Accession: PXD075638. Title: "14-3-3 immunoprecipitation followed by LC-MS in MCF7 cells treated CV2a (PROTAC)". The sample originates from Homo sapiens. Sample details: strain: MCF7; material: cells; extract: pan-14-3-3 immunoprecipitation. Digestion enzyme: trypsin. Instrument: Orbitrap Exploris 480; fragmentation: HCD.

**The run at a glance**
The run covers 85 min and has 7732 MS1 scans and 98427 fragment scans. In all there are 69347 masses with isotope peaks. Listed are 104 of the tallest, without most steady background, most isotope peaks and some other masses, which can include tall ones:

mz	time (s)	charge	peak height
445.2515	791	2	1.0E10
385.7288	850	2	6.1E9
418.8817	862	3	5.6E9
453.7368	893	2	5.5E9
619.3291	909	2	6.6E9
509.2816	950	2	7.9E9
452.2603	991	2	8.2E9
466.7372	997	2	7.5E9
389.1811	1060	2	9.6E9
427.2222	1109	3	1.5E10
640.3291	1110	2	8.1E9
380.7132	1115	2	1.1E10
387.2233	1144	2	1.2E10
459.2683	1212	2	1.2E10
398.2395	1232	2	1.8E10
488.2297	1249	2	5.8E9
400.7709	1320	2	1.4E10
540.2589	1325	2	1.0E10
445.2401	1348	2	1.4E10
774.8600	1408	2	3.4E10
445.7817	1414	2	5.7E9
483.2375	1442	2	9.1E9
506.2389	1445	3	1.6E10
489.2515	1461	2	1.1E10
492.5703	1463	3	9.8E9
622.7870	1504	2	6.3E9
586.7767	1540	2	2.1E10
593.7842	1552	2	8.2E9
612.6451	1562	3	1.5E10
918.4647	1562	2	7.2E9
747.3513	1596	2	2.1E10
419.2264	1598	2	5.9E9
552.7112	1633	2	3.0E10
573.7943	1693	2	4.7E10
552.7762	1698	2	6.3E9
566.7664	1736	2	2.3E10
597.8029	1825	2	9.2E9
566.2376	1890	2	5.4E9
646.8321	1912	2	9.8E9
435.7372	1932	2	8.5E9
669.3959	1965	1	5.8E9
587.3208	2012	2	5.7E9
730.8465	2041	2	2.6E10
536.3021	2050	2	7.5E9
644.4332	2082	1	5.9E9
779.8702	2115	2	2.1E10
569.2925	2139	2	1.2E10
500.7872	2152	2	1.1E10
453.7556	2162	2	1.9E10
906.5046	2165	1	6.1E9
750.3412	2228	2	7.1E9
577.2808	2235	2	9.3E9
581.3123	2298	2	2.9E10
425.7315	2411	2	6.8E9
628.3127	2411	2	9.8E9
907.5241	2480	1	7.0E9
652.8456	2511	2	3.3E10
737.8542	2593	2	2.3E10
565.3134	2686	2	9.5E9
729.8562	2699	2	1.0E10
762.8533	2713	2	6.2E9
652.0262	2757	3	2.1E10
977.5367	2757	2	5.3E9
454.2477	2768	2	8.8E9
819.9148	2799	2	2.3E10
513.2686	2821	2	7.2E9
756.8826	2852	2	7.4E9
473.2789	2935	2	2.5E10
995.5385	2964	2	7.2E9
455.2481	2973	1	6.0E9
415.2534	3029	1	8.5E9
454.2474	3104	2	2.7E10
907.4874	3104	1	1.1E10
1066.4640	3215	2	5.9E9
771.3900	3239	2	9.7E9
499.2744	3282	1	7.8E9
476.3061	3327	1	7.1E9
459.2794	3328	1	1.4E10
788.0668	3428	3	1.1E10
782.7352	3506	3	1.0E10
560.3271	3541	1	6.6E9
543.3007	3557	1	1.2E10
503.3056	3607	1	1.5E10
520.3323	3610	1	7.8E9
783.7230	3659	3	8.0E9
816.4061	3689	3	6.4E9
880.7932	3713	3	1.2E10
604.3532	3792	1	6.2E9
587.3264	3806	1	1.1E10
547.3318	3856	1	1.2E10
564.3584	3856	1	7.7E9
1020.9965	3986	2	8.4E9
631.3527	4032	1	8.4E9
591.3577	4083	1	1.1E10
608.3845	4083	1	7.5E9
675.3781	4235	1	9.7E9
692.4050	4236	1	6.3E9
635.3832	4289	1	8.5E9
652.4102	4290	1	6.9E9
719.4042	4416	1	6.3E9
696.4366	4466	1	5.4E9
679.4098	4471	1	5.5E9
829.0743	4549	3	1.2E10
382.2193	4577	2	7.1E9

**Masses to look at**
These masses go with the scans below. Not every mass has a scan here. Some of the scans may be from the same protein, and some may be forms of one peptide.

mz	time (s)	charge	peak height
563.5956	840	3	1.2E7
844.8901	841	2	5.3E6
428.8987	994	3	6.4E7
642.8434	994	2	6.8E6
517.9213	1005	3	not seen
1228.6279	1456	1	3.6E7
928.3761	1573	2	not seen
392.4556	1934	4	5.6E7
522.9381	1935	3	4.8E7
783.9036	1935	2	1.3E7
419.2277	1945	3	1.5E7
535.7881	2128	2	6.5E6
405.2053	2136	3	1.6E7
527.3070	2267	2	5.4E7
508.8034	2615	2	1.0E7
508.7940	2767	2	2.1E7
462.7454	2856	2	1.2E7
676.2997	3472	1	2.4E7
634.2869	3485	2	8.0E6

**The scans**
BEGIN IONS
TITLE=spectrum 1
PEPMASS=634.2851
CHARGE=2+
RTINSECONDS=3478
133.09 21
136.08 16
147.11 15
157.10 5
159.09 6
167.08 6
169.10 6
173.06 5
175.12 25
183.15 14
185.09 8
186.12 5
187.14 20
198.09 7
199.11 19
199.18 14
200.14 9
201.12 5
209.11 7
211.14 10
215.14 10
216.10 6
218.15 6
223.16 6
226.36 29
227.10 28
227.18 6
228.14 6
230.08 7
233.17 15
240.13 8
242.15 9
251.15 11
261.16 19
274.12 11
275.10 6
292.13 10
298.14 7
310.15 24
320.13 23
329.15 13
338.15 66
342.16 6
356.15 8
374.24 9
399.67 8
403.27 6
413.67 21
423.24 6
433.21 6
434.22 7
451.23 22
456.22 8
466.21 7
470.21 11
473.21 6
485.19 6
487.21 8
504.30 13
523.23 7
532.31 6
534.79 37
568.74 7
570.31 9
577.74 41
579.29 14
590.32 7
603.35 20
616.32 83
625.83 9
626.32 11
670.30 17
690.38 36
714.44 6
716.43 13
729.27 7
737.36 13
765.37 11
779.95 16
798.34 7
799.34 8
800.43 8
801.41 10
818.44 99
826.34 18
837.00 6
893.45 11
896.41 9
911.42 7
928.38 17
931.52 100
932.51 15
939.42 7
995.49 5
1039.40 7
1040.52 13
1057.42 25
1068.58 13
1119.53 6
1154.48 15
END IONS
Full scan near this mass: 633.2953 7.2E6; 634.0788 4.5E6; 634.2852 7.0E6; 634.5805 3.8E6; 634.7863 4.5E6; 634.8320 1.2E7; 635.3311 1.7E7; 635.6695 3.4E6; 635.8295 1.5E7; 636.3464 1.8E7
Peptide matches:
#1 LPEEEFGHFY, 90%
Source protein: Protein flightless-1 homolog (FLII, Q13045)
Interpreted peaks: y2 +FY (329.15); y3 +H (466.21); y4 +G (523.23); y5 +F (670.30); y6 +E (799.34); y7 +E (928.38); y8 +E (1057.42); y9 +P (1154.48); y9^2+ (577.74); b2 +LP (211.14); b8 (939.42); b8^2+ (470.21); y8-H2O (1039.40); y9-H2O^2+ (568.74); a2 (183.15); a8 (911.42); immonium Y (136.08)

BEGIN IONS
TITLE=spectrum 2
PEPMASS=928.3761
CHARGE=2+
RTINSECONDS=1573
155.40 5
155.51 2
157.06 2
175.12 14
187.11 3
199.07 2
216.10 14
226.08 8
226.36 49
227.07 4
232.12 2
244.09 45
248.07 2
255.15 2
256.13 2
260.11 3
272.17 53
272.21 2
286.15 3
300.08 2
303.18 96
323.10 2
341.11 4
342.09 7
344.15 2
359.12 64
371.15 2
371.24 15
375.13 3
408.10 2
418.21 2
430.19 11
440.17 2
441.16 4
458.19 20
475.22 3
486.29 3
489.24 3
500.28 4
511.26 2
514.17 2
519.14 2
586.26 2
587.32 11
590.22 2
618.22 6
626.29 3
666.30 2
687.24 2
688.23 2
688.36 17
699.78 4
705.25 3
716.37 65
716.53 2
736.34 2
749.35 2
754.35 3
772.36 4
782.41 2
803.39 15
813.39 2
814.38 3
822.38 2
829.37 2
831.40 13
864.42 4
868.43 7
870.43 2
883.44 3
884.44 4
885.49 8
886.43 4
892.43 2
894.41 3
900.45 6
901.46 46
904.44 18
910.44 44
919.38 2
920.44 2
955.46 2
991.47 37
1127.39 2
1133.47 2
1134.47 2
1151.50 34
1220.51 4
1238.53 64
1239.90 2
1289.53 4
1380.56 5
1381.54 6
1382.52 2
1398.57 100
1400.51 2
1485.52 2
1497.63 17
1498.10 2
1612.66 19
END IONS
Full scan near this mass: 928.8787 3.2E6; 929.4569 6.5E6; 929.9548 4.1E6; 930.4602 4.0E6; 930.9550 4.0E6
Peptide matches:
#1 NEDVC[Carbamidomethyl]SC[Carbamidomethyl]STDTSEVPR, 99%
Source protein: Nuclear pore complex protein Nup153 (NUP153, P49790)
Interpreted peaks: y1 +R (175.12); y2 +P (272.17); y3 +V (371.24); y4 +E (500.28); y5 +S (587.32); y6 +T (688.36); y7 +D (803.39); y8 +T (904.44); y9 +S (991.47); y10 +C[Carbamidomethyl] (1151.50); y11 +S (1238.53); y12 +C[Carbamidomethyl] (1398.57); y12^2+ (699.78); y13 +V (1497.63); y14 +D (1612.66); b2 +NE (244.09); b3 +D (359.12); b4 +V (458.19); b5 +C[Carbamidomethyl] (618.22); b6 +S (705.25); b13 (1485.52); y2-NH3 (255.15); y8-H2O (886.43); y10-NH3 (1134.47); y11-H2O (1220.51); y12-H2O (1380.56); y12-NH3 (1381.54); b2-H2O (226.08); b2-NH3 (227.07); b3-H2O (341.11); b3-NH3 (342.09); b4-H2O (440.17); b4-NH3 (441.16); b6-H2O (687.24); b6-NH3 (688.23); a2 (216.10); a4 (430.19); a5 (590.22); precursor-H2O^2+ (919.38); internal C[Carbamidomethyl]S (248.07); internal VC[Carbamidomethyl] (260.11); internal EDV (344.15); internal DVC[Carbamidomethyl] (375.13); internal C[Carbamidomethyl]SC[Carbamidomethyl] (408.10)

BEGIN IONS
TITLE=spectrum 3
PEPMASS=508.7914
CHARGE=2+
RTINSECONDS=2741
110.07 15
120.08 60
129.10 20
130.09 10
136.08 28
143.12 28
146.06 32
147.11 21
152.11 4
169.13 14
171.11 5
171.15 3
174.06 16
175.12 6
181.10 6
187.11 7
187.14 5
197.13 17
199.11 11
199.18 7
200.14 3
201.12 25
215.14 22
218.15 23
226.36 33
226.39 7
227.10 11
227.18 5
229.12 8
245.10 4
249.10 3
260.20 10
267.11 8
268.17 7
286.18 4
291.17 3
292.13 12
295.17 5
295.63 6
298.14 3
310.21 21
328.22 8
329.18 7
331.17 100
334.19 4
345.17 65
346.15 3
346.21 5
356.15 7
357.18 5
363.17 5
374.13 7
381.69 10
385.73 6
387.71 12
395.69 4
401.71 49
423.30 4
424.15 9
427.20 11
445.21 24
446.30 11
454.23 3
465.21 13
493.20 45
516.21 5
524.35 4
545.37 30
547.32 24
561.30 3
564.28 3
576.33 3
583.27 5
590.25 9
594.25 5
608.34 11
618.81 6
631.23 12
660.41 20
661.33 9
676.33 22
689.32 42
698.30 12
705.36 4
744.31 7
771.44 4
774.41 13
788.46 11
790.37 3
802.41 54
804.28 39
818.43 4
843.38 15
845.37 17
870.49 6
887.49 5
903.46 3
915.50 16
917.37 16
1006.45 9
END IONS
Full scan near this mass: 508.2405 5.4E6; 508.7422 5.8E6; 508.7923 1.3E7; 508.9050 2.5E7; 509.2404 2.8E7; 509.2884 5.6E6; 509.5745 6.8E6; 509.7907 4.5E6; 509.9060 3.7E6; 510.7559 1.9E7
Peptide matches:
#1 DLQIGTTLR, 90%
Source protein: Ubiquitin carboxyl-terminal hydrolase 8 (USP8, P40818)
Interpreted peaks: y1 +R (175.12); y5 (547.32); y6 +I (660.41); y7 +Q (788.46); b2 +DL (229.12); b3 +Q (357.18); y7-NH3 (771.44); y7-H2O^2+ (385.73); a2 (201.12); a3 (329.18)
Another precursor seems to contribute: GLFDEYGSK (2+), giving y1 (147.11); b2 (171.11); y3 (291.17); y4 (454.23); y5 (583.27); y6 (698.30); y7 (845.37)

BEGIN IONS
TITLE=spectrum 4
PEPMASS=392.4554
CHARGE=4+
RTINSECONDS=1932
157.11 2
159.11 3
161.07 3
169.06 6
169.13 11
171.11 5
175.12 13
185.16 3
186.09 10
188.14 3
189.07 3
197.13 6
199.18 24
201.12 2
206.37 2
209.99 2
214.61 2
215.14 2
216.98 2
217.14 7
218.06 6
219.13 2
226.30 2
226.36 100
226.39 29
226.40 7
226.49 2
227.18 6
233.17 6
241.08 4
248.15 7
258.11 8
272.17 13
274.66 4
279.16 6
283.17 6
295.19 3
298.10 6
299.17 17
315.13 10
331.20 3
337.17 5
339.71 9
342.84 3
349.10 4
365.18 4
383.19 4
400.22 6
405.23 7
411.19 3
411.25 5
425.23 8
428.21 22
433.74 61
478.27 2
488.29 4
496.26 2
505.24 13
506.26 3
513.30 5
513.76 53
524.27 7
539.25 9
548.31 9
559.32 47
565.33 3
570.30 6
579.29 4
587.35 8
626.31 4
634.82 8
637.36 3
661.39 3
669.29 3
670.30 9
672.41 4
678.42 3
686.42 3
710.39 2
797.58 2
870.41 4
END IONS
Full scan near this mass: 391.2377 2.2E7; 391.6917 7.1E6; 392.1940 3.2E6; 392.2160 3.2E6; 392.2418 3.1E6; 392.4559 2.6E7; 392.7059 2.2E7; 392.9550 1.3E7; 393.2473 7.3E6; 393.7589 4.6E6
Peptide matches:
#1 LGQELC[Carbamidomethyl]GMLHRPR, 99%
Source protein: Protein flightless-1 homolog (FLII, Q13045)
Interpreted peaks: y1 +R (175.12); y2 +P (272.17); y4 +HR (565.33); y4^2+ (283.17); y5 +L (678.42); y5^2+ (339.71); y6^2+ +M (405.23); y7^2+ +G (433.74); y8^2+ +C[Carbamidomethyl] (513.76); y8^3+ (342.84); y9^2+ +L (570.30); y10^2+ +E (634.82); b2 +LG (171.11); b3 +Q (299.17); b4 +E (428.21); y1-H2O (157.11); y3-NH3 (411.25); y4-NH3 (548.31); y4-NH3^2+ (274.66); y5-NH3 (661.39); y5-NH3^2+ (331.20); y7-NH3^2+ (425.23); y8-NH3^2+ (505.24); y10-NH3^2+ (626.31); b4-NH3 (411.19); b5-NH3 (524.27); a4 (400.22); internal GQE (315.13); internal C[Carbamidomethyl]GM (349.10)

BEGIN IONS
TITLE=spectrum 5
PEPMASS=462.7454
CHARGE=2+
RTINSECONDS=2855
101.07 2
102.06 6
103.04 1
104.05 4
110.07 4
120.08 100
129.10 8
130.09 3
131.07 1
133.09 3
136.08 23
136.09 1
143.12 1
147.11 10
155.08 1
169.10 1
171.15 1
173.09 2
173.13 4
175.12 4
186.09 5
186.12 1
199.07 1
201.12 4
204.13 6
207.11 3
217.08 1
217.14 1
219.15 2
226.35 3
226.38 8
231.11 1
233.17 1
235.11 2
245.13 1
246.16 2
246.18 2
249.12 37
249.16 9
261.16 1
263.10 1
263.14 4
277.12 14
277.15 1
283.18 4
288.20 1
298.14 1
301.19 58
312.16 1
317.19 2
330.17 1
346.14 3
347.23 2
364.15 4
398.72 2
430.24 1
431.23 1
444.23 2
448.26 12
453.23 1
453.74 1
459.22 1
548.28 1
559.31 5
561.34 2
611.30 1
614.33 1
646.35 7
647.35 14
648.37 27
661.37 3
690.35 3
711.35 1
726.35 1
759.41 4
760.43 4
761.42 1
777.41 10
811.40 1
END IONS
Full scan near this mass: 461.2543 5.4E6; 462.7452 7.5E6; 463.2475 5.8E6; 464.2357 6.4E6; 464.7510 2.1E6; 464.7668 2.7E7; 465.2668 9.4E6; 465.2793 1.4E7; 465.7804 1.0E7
Peptide matches:
#1 FESLFPGK, 99%
Source protein: Protein flightless-1 homolog (FLII, Q13045)
Interpreted peaks: y1 +K (147.11); y2 +G (204.13); y3 +P (301.19); y4 +F (448.26); y5 +L (561.34); y6 +S (648.37); y7 +E (777.41); b2 +FE (277.12); b3 +S (364.15); y1-H2O (129.10); y1-NH3 (130.09); y2-H2O (186.12); y3-H2O (283.18); y4-H2O (430.24); y4-NH3 (431.23); y7-H2O (759.41); b3-H2O (346.14); b4-H2O (459.22); a2 (249.12); precursor-H2O^2+ (453.74); internal PG (155.08); internal SL-CO (173.13); internal ES-H2O (199.07); internal SL (201.12); internal ES (217.08); internal FP-CO (217.14); internal LF-CO (233.17); internal FP (245.13); internal LF (261.16); internal ESL-H2O (312.16); internal ESL (330.17); immonium E (102.06); immonium F (120.08)

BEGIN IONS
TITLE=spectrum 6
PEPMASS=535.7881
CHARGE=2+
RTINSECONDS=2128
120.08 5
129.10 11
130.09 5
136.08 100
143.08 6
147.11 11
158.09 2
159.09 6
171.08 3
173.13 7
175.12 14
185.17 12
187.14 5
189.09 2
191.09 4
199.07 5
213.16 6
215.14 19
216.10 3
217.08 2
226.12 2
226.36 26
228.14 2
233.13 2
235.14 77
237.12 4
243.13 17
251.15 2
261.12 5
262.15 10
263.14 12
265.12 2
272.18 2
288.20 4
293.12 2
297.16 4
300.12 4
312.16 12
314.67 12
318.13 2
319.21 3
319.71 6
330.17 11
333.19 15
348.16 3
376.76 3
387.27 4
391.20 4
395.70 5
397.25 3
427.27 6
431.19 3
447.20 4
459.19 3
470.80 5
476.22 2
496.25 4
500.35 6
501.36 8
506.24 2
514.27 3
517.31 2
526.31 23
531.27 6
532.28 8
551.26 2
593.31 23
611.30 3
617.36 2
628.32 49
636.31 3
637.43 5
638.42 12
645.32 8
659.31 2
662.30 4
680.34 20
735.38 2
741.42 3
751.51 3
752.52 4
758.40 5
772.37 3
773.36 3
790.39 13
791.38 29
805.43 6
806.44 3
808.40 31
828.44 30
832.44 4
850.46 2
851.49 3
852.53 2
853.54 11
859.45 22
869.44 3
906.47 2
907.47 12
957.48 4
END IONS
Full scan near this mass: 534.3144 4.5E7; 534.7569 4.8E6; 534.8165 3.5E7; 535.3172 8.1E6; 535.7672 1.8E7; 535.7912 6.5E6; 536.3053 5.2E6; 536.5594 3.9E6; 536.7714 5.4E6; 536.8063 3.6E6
Peptide matches:
#1 LESLPPQMR, 99%
Source protein: Protein flightless-1 homolog (FLII, Q13045)
Interpreted peaks: y1 +R (175.12); y4 +PQM (531.27); y5 +P (628.32); y5^2+ (314.67); y7 +SL (828.44); y8 +E (957.48); b2 +LE (243.13); b3 +S (330.17); y1-NH3 (158.09); y5-NH3 (611.30); b3-H2O (312.16); a2 (215.14)

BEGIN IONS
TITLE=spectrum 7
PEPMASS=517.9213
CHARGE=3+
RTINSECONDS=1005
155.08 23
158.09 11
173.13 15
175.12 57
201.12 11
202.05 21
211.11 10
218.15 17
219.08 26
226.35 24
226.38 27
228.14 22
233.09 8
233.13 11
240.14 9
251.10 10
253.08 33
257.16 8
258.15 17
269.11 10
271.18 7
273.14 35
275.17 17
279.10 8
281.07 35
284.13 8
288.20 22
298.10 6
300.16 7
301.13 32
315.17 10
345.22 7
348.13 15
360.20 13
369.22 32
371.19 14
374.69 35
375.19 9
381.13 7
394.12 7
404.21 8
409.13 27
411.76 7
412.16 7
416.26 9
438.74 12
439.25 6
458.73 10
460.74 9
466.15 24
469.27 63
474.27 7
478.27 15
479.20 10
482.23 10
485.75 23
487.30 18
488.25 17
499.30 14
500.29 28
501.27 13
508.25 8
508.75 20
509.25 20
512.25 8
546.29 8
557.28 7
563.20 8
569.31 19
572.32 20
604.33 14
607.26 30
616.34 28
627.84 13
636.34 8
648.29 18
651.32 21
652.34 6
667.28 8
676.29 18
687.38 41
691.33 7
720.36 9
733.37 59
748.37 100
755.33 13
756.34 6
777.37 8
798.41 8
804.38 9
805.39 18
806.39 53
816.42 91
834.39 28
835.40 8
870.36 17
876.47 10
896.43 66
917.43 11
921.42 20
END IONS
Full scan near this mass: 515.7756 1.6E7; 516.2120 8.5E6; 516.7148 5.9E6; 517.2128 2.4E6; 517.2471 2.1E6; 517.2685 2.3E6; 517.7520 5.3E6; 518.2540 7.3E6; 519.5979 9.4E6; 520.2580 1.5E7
Peptide matches:
#1 C[Pyro-carbamidomethyl]HQGPIKPYQQGR, 75%
Source protein: Nuclear pore complex protein Nup153 (NUP153, P49790), if the peptide is right
Interpreted peaks: y1 +R (175.12); y3 +QG (360.20); y4 +Q (488.25); y5 +Y (651.32); y6 +P (748.37); y6^2+ (374.69); y7 +K (876.47); y7^2+ (438.74); y10^2+ +GPI (572.32); y11^2+ +Q (636.34); b2 +C[Pyro-carbamidomethyl]H (281.07); b3 +Q (409.13); b4 +G (466.15); b5 +P (563.20); b6 +I (676.29); b7 +K (804.38); y1-NH3 (158.09); y11-NH3^2+ (627.84); a2 (253.08); a3 (381.13); a6 (648.29); precursor-NH3^3+ (512.25)

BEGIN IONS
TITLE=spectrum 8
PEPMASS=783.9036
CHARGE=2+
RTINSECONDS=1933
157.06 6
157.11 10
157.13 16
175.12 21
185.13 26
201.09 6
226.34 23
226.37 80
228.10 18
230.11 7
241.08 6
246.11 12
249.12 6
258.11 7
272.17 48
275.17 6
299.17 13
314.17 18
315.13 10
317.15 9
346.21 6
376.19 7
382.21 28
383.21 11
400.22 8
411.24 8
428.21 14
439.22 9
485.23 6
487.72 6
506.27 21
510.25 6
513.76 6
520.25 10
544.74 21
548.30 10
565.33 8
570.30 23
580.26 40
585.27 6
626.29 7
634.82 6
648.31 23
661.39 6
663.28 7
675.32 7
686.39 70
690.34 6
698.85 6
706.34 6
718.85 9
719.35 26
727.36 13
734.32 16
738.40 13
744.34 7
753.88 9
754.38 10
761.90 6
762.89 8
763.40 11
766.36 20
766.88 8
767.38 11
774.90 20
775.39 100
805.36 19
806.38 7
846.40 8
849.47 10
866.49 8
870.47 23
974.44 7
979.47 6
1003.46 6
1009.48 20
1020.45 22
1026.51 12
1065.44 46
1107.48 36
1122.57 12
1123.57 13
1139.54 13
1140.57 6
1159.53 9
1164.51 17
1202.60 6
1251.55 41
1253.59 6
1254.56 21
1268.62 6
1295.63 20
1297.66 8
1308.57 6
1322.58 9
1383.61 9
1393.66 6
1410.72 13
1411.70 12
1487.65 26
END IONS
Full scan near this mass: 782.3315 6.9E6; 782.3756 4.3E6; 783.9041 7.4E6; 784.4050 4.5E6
Same neutral mass as scan 4, at another charge and at about the same time. Shared peaks include that scan's b3, b4, y1, y2, y4, y8^2+, y9^2+ and y10^2+.
Peptide matches:
#1 LGQELC[Carbamidomethyl]GMLHRPR, 99%
Source protein: Protein flightless-1 homolog (FLII, Q13045)
Interpreted peaks: y1 +R (175.12); y2 +P (272.17); y4 +HR (565.33); y7 +GML (866.49); y8 +C[Carbamidomethyl] (1026.51); y8^2+ (513.76); y9^2+ +L (570.30); y10 +E (1268.62); y10^2+ (634.82); y11^2+ +Q (698.85); y12^2+ +G (727.36); b3 +LGQ (299.17); b4 +E (428.21); b10 (1139.54); b11 +R (1295.63); y1-H2O (157.11); y3-NH3 (411.24); y4-NH3 (548.30); y5-NH3 (661.39); y7-NH3 (849.47); y8-NH3 (1009.48); y9-NH3 (1122.57); y11-NH3^2+ (690.34); y12-NH3^2+ (718.85); a4 (400.22); precursor-H2O^2+ (774.90); precursor-NH3^2+ (775.39); internal GQE (315.13); y9-NH3 iso1 (1123.57)

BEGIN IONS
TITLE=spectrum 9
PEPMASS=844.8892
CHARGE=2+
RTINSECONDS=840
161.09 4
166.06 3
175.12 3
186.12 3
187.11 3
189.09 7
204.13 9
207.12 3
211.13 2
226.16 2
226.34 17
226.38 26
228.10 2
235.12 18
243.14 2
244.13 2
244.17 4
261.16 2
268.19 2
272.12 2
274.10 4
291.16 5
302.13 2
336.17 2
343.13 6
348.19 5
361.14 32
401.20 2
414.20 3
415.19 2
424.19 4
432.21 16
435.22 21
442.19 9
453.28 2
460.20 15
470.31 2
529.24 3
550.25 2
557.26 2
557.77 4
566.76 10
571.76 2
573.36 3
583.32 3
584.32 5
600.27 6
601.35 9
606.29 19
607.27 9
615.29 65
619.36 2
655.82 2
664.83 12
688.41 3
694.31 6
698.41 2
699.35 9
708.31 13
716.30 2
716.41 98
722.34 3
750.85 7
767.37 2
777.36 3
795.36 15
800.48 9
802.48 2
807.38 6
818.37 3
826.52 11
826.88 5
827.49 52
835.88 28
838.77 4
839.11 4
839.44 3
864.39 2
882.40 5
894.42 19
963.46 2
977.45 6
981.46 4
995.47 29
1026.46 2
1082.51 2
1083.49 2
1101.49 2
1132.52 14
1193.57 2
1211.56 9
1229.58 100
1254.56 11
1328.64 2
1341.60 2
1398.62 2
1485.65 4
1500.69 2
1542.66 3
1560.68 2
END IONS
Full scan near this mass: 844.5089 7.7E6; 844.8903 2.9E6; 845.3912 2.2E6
Peptide matches:
#1 STGDVPHTSVTGDSGSGK, 99%
Source protein: Ubiquitin carboxyl-terminal hydrolase 8 (USP8, P40818)
Interpreted peaks: y2 +GK (204.13); y3 +S (291.16); y4 +G (348.19); y5 +S (435.22); y6 +D (550.25); y7 +G (607.27); y8 +T (708.31); y9 +V (807.38); y10 +S (894.42); y11 +T (995.47); y12 +H (1132.52); y12^2+ (566.76); y13 +P (1229.58); y13^2+ (615.29); y14 +V (1328.64); y14^2+ (664.83); y15^2+ +D (722.34); y16 +G (1500.69); y16^2+ (750.85); b2 +ST (189.09); b4 +GD (361.14); b5 +V (460.20); b6 +P (557.26); b7 +H (694.31); b8 +T (795.36); b9 +S (882.40); b10 +V (981.46); b11 +T (1082.51); b13 +GD (1254.56); b14 +S (1341.60); b15 +G (1398.62); b16 +S (1485.65); b17 +G (1542.66); y2-H2O (186.12); y2-NH3 (187.11); y11-H2O (977.45); y12-H2O^2+ (557.77); y13-H2O (1211.56); y13-H2O^2+ (606.29); y14-H2O^2+ (655.82); b3-H2O (228.10); b4-H2O (343.13); b5-H2O (442.19); b8-H2O (777.36); b9-H2O (864.39); b10-H2O (963.46); a2 (161.09); a5 (432.21); a8 (767.37); precursor-H2O^2+ (835.88); internal PH-CO (207.12); internal PH (235.12); internal GDV (272.12); internal TGD (274.10); internal PHT (336.17)

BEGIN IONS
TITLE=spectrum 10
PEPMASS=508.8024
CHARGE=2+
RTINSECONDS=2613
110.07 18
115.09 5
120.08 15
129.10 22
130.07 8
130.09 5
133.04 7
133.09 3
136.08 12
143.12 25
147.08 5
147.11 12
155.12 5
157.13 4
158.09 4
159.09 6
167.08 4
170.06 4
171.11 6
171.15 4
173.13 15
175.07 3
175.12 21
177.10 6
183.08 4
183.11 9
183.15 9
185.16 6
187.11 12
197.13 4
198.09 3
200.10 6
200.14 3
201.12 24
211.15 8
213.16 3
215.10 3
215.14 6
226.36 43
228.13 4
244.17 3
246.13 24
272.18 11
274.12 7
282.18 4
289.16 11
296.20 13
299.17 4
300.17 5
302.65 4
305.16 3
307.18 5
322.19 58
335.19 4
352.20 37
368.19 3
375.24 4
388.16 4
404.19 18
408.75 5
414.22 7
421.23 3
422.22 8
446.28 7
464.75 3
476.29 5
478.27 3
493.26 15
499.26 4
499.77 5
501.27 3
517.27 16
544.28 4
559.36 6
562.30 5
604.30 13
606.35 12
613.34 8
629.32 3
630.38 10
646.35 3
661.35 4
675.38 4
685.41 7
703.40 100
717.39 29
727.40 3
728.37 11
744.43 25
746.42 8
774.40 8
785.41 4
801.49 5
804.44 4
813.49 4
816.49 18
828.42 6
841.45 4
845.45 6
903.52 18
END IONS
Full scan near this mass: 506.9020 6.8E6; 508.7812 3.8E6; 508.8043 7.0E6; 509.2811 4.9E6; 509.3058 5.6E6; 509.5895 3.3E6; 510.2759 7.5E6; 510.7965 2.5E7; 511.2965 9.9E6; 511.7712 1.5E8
Peptide matches:
#1 LSLPLASTSK, 99%
Source protein: Ubiquitin carboxyl-terminal hydrolase 8 (USP8, P40818)
Interpreted peaks: y1 +K (147.11); y3 +TS (335.19); y4 +S (422.22); y5 +A (493.26); y6 +L (606.35); y7 +P (703.40); y7^2+ (352.20); y8 +L (816.49); y8^2+ (408.75); y9 +S (903.52); b2 +LS (201.12); y1-H2O (129.10); y1-NH3 (130.09); b2-H2O (183.11); b3-H2O (296.20); a2 (173.13); internal PLA (282.18)

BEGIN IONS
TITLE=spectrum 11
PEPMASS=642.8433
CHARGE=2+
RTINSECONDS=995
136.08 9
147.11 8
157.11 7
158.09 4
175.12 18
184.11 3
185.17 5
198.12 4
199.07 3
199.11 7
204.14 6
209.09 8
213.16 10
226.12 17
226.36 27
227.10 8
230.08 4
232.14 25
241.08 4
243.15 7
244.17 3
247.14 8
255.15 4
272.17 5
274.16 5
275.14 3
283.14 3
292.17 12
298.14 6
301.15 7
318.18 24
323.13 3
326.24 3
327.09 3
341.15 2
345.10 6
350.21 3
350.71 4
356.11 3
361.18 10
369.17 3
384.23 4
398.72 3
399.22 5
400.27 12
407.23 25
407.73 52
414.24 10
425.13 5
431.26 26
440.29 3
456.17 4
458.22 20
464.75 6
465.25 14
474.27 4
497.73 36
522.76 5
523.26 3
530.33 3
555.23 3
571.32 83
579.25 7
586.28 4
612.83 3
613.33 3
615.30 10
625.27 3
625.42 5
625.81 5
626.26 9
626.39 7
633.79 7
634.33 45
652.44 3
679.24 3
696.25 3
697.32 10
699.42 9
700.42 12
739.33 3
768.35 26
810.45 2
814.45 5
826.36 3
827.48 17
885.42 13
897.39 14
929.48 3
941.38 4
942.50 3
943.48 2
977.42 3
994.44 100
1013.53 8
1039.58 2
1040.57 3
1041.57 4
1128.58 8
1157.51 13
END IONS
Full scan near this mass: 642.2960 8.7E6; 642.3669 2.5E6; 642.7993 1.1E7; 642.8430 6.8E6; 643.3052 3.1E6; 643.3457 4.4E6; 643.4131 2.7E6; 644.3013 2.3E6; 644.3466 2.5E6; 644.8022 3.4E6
Peptide matches:
#1 RWDQGLEKPR, 99%
Source protein: Protein flightless-1 homolog (FLII, Q13045)
Interpreted peaks: y1 +R (175.12); y2 +P (272.17); y3 +K (400.27); y6 +GLE (699.42); y6^2+ (350.21); y7 +Q (827.48); y7^2+ (414.24); y8 +D (942.50); y9 +W (1128.58); b3 +RWD (458.22); b4 +Q (586.28); b7 +GLE (885.42); b8 +K (1013.53); y1-H2O (157.11); y1-NH3 (158.09); y2-NH3 (255.15); y7-NH3 (810.45); b5-NH3 (626.26); precursor-NH3^2+ (634.33)

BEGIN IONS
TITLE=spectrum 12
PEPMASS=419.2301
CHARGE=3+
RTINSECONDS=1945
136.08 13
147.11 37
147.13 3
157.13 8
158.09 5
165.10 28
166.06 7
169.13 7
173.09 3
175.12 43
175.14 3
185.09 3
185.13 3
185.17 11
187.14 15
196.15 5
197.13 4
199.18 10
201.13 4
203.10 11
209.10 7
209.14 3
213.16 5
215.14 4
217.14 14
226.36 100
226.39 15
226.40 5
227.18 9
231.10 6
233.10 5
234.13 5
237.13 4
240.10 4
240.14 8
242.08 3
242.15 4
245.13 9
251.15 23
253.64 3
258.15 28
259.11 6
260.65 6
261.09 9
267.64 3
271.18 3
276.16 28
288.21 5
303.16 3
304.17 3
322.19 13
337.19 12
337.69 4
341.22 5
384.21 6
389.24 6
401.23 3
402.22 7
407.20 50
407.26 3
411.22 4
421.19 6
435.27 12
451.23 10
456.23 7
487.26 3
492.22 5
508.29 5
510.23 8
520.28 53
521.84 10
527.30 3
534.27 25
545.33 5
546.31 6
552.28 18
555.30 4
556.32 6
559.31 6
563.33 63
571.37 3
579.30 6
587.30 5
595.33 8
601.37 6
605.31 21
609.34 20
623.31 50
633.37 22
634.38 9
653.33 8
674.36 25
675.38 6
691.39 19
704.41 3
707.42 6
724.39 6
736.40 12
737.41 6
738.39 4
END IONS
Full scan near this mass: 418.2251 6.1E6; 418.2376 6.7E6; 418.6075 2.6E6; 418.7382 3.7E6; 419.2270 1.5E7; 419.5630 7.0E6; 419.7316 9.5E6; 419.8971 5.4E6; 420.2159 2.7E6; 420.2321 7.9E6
Peptide matches:
#1 IHAETALLMEK, 99%
Source protein: Ubiquitin carboxyl-terminal hydrolase 8 (USP8, P40818)
Interpreted peaks: y1 +K (147.11); y3 +ME (407.20); y4 +L (520.28); y4^2+ (260.65); y5 +L (633.37); y6 +A (704.41); b2 +IH (251.15); b3 +A (322.19); b4 +E (451.23); b5 +T (552.28); b6 +A (623.31); b7 +L (736.40); y2-H2O (258.15); b5-H2O (534.27); b5-H2O^2+ (267.64); b6-H2O (605.31); b6-H2O^2+ (303.16); internal LLME (487.26)

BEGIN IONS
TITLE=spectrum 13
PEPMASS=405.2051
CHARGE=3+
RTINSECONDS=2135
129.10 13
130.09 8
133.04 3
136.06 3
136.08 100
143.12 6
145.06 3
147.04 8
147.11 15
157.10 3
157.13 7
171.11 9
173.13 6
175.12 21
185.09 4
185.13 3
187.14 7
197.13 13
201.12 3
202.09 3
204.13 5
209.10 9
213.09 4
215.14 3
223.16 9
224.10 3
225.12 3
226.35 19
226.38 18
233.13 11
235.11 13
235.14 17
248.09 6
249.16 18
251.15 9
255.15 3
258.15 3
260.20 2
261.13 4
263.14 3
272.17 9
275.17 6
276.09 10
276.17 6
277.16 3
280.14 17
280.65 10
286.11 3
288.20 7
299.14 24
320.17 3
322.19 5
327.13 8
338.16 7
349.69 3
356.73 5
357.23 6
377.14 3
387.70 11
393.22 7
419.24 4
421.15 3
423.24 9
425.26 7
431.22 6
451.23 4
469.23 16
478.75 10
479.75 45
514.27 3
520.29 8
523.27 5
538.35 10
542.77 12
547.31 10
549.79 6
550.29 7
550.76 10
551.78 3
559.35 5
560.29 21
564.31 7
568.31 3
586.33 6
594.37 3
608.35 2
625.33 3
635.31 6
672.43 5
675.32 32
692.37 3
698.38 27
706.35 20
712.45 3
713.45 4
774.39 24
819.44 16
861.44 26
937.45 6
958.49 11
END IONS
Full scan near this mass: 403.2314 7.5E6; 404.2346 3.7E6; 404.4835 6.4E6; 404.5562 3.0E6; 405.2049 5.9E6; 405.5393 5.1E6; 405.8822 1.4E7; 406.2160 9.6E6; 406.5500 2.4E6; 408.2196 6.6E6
Peptide matches:
#1 IYYVDHFTR, 99%
Source protein: E3 ubiquitin-protein ligase Itchy homolog (ITCH, Q96J02)
Interpreted peaks: y1 +R (175.12); y2 +T (276.17); y3 +F (423.24); y4 +H (560.29); y4^2+ (280.65); y5 +D (675.32); y5^2+ (338.16); y6 +V (774.39); y6^2+ (387.70); y7 +Y (937.45); y7^2+ (469.23); y8^2+ +Y (550.76); b2 +IY (277.16); a2 (249.16); immonium Y (136.08)
Another precursor seems to contribute: IGSPYC[Carbamidomethyl]LHLR (3+), giving b2 (171.11); b3 (258.15); y2 (288.20); y3 (425.26); y4 (538.35); y5 (698.38); y6 (861.44)

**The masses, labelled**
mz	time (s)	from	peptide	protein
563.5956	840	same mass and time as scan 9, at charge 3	STGDVPHTSVTGDSGSGK	USP8
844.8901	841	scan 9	STGDVPHTSVTGDSGSGK	USP8
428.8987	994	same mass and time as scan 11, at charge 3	RWDQGLEKPR	FLII
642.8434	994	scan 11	RWDQGLEKPR	FLII
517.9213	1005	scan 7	C[Pyro-carbamidomethyl]HQGPIKPYQQGR (uncertain)	NUP153, if the peptide is right
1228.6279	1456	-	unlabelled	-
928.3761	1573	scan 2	NEDVC[Carbamidomethyl]SC[Carbamidomethyl]STDTSEVPR	NUP153
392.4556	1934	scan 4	LGQELC[Carbamidomethyl]GMLHRPR	FLII
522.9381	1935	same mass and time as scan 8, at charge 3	LGQELC[Carbamidomethyl]GMLHRPR	FLII
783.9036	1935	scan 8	LGQELC[Carbamidomethyl]GMLHRPR	FLII
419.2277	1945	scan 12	IHAETALLMEK	USP8
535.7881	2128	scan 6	LESLPPQMR	FLII
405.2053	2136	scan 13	IYYVDHFTR	ITCH
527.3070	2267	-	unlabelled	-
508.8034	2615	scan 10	LSLPLASTSK	USP8
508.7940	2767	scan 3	DLQIGTTLR	USP8
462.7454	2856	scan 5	FESLFPGK	FLII
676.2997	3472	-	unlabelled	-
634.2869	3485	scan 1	LPEEEFGHFY	FLII

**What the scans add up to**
- Scans 1, 4, 5, 6, 8 and 11: 5 peptides of Protein flightless-1 homolog (FLII, Q13045). These scans cover residues 163-171, 475-484, 803-815, 920-929 and 1008-1015 of its 1269 residues.
- Scans 3, 9, 10 and 12: 4 peptides of Ubiquitin carboxyl-terminal hydrolase 8 (USP8, P40818). These scans cover residues 267-275, 465-475, 584-601 and 952-961 of its 1118 residues.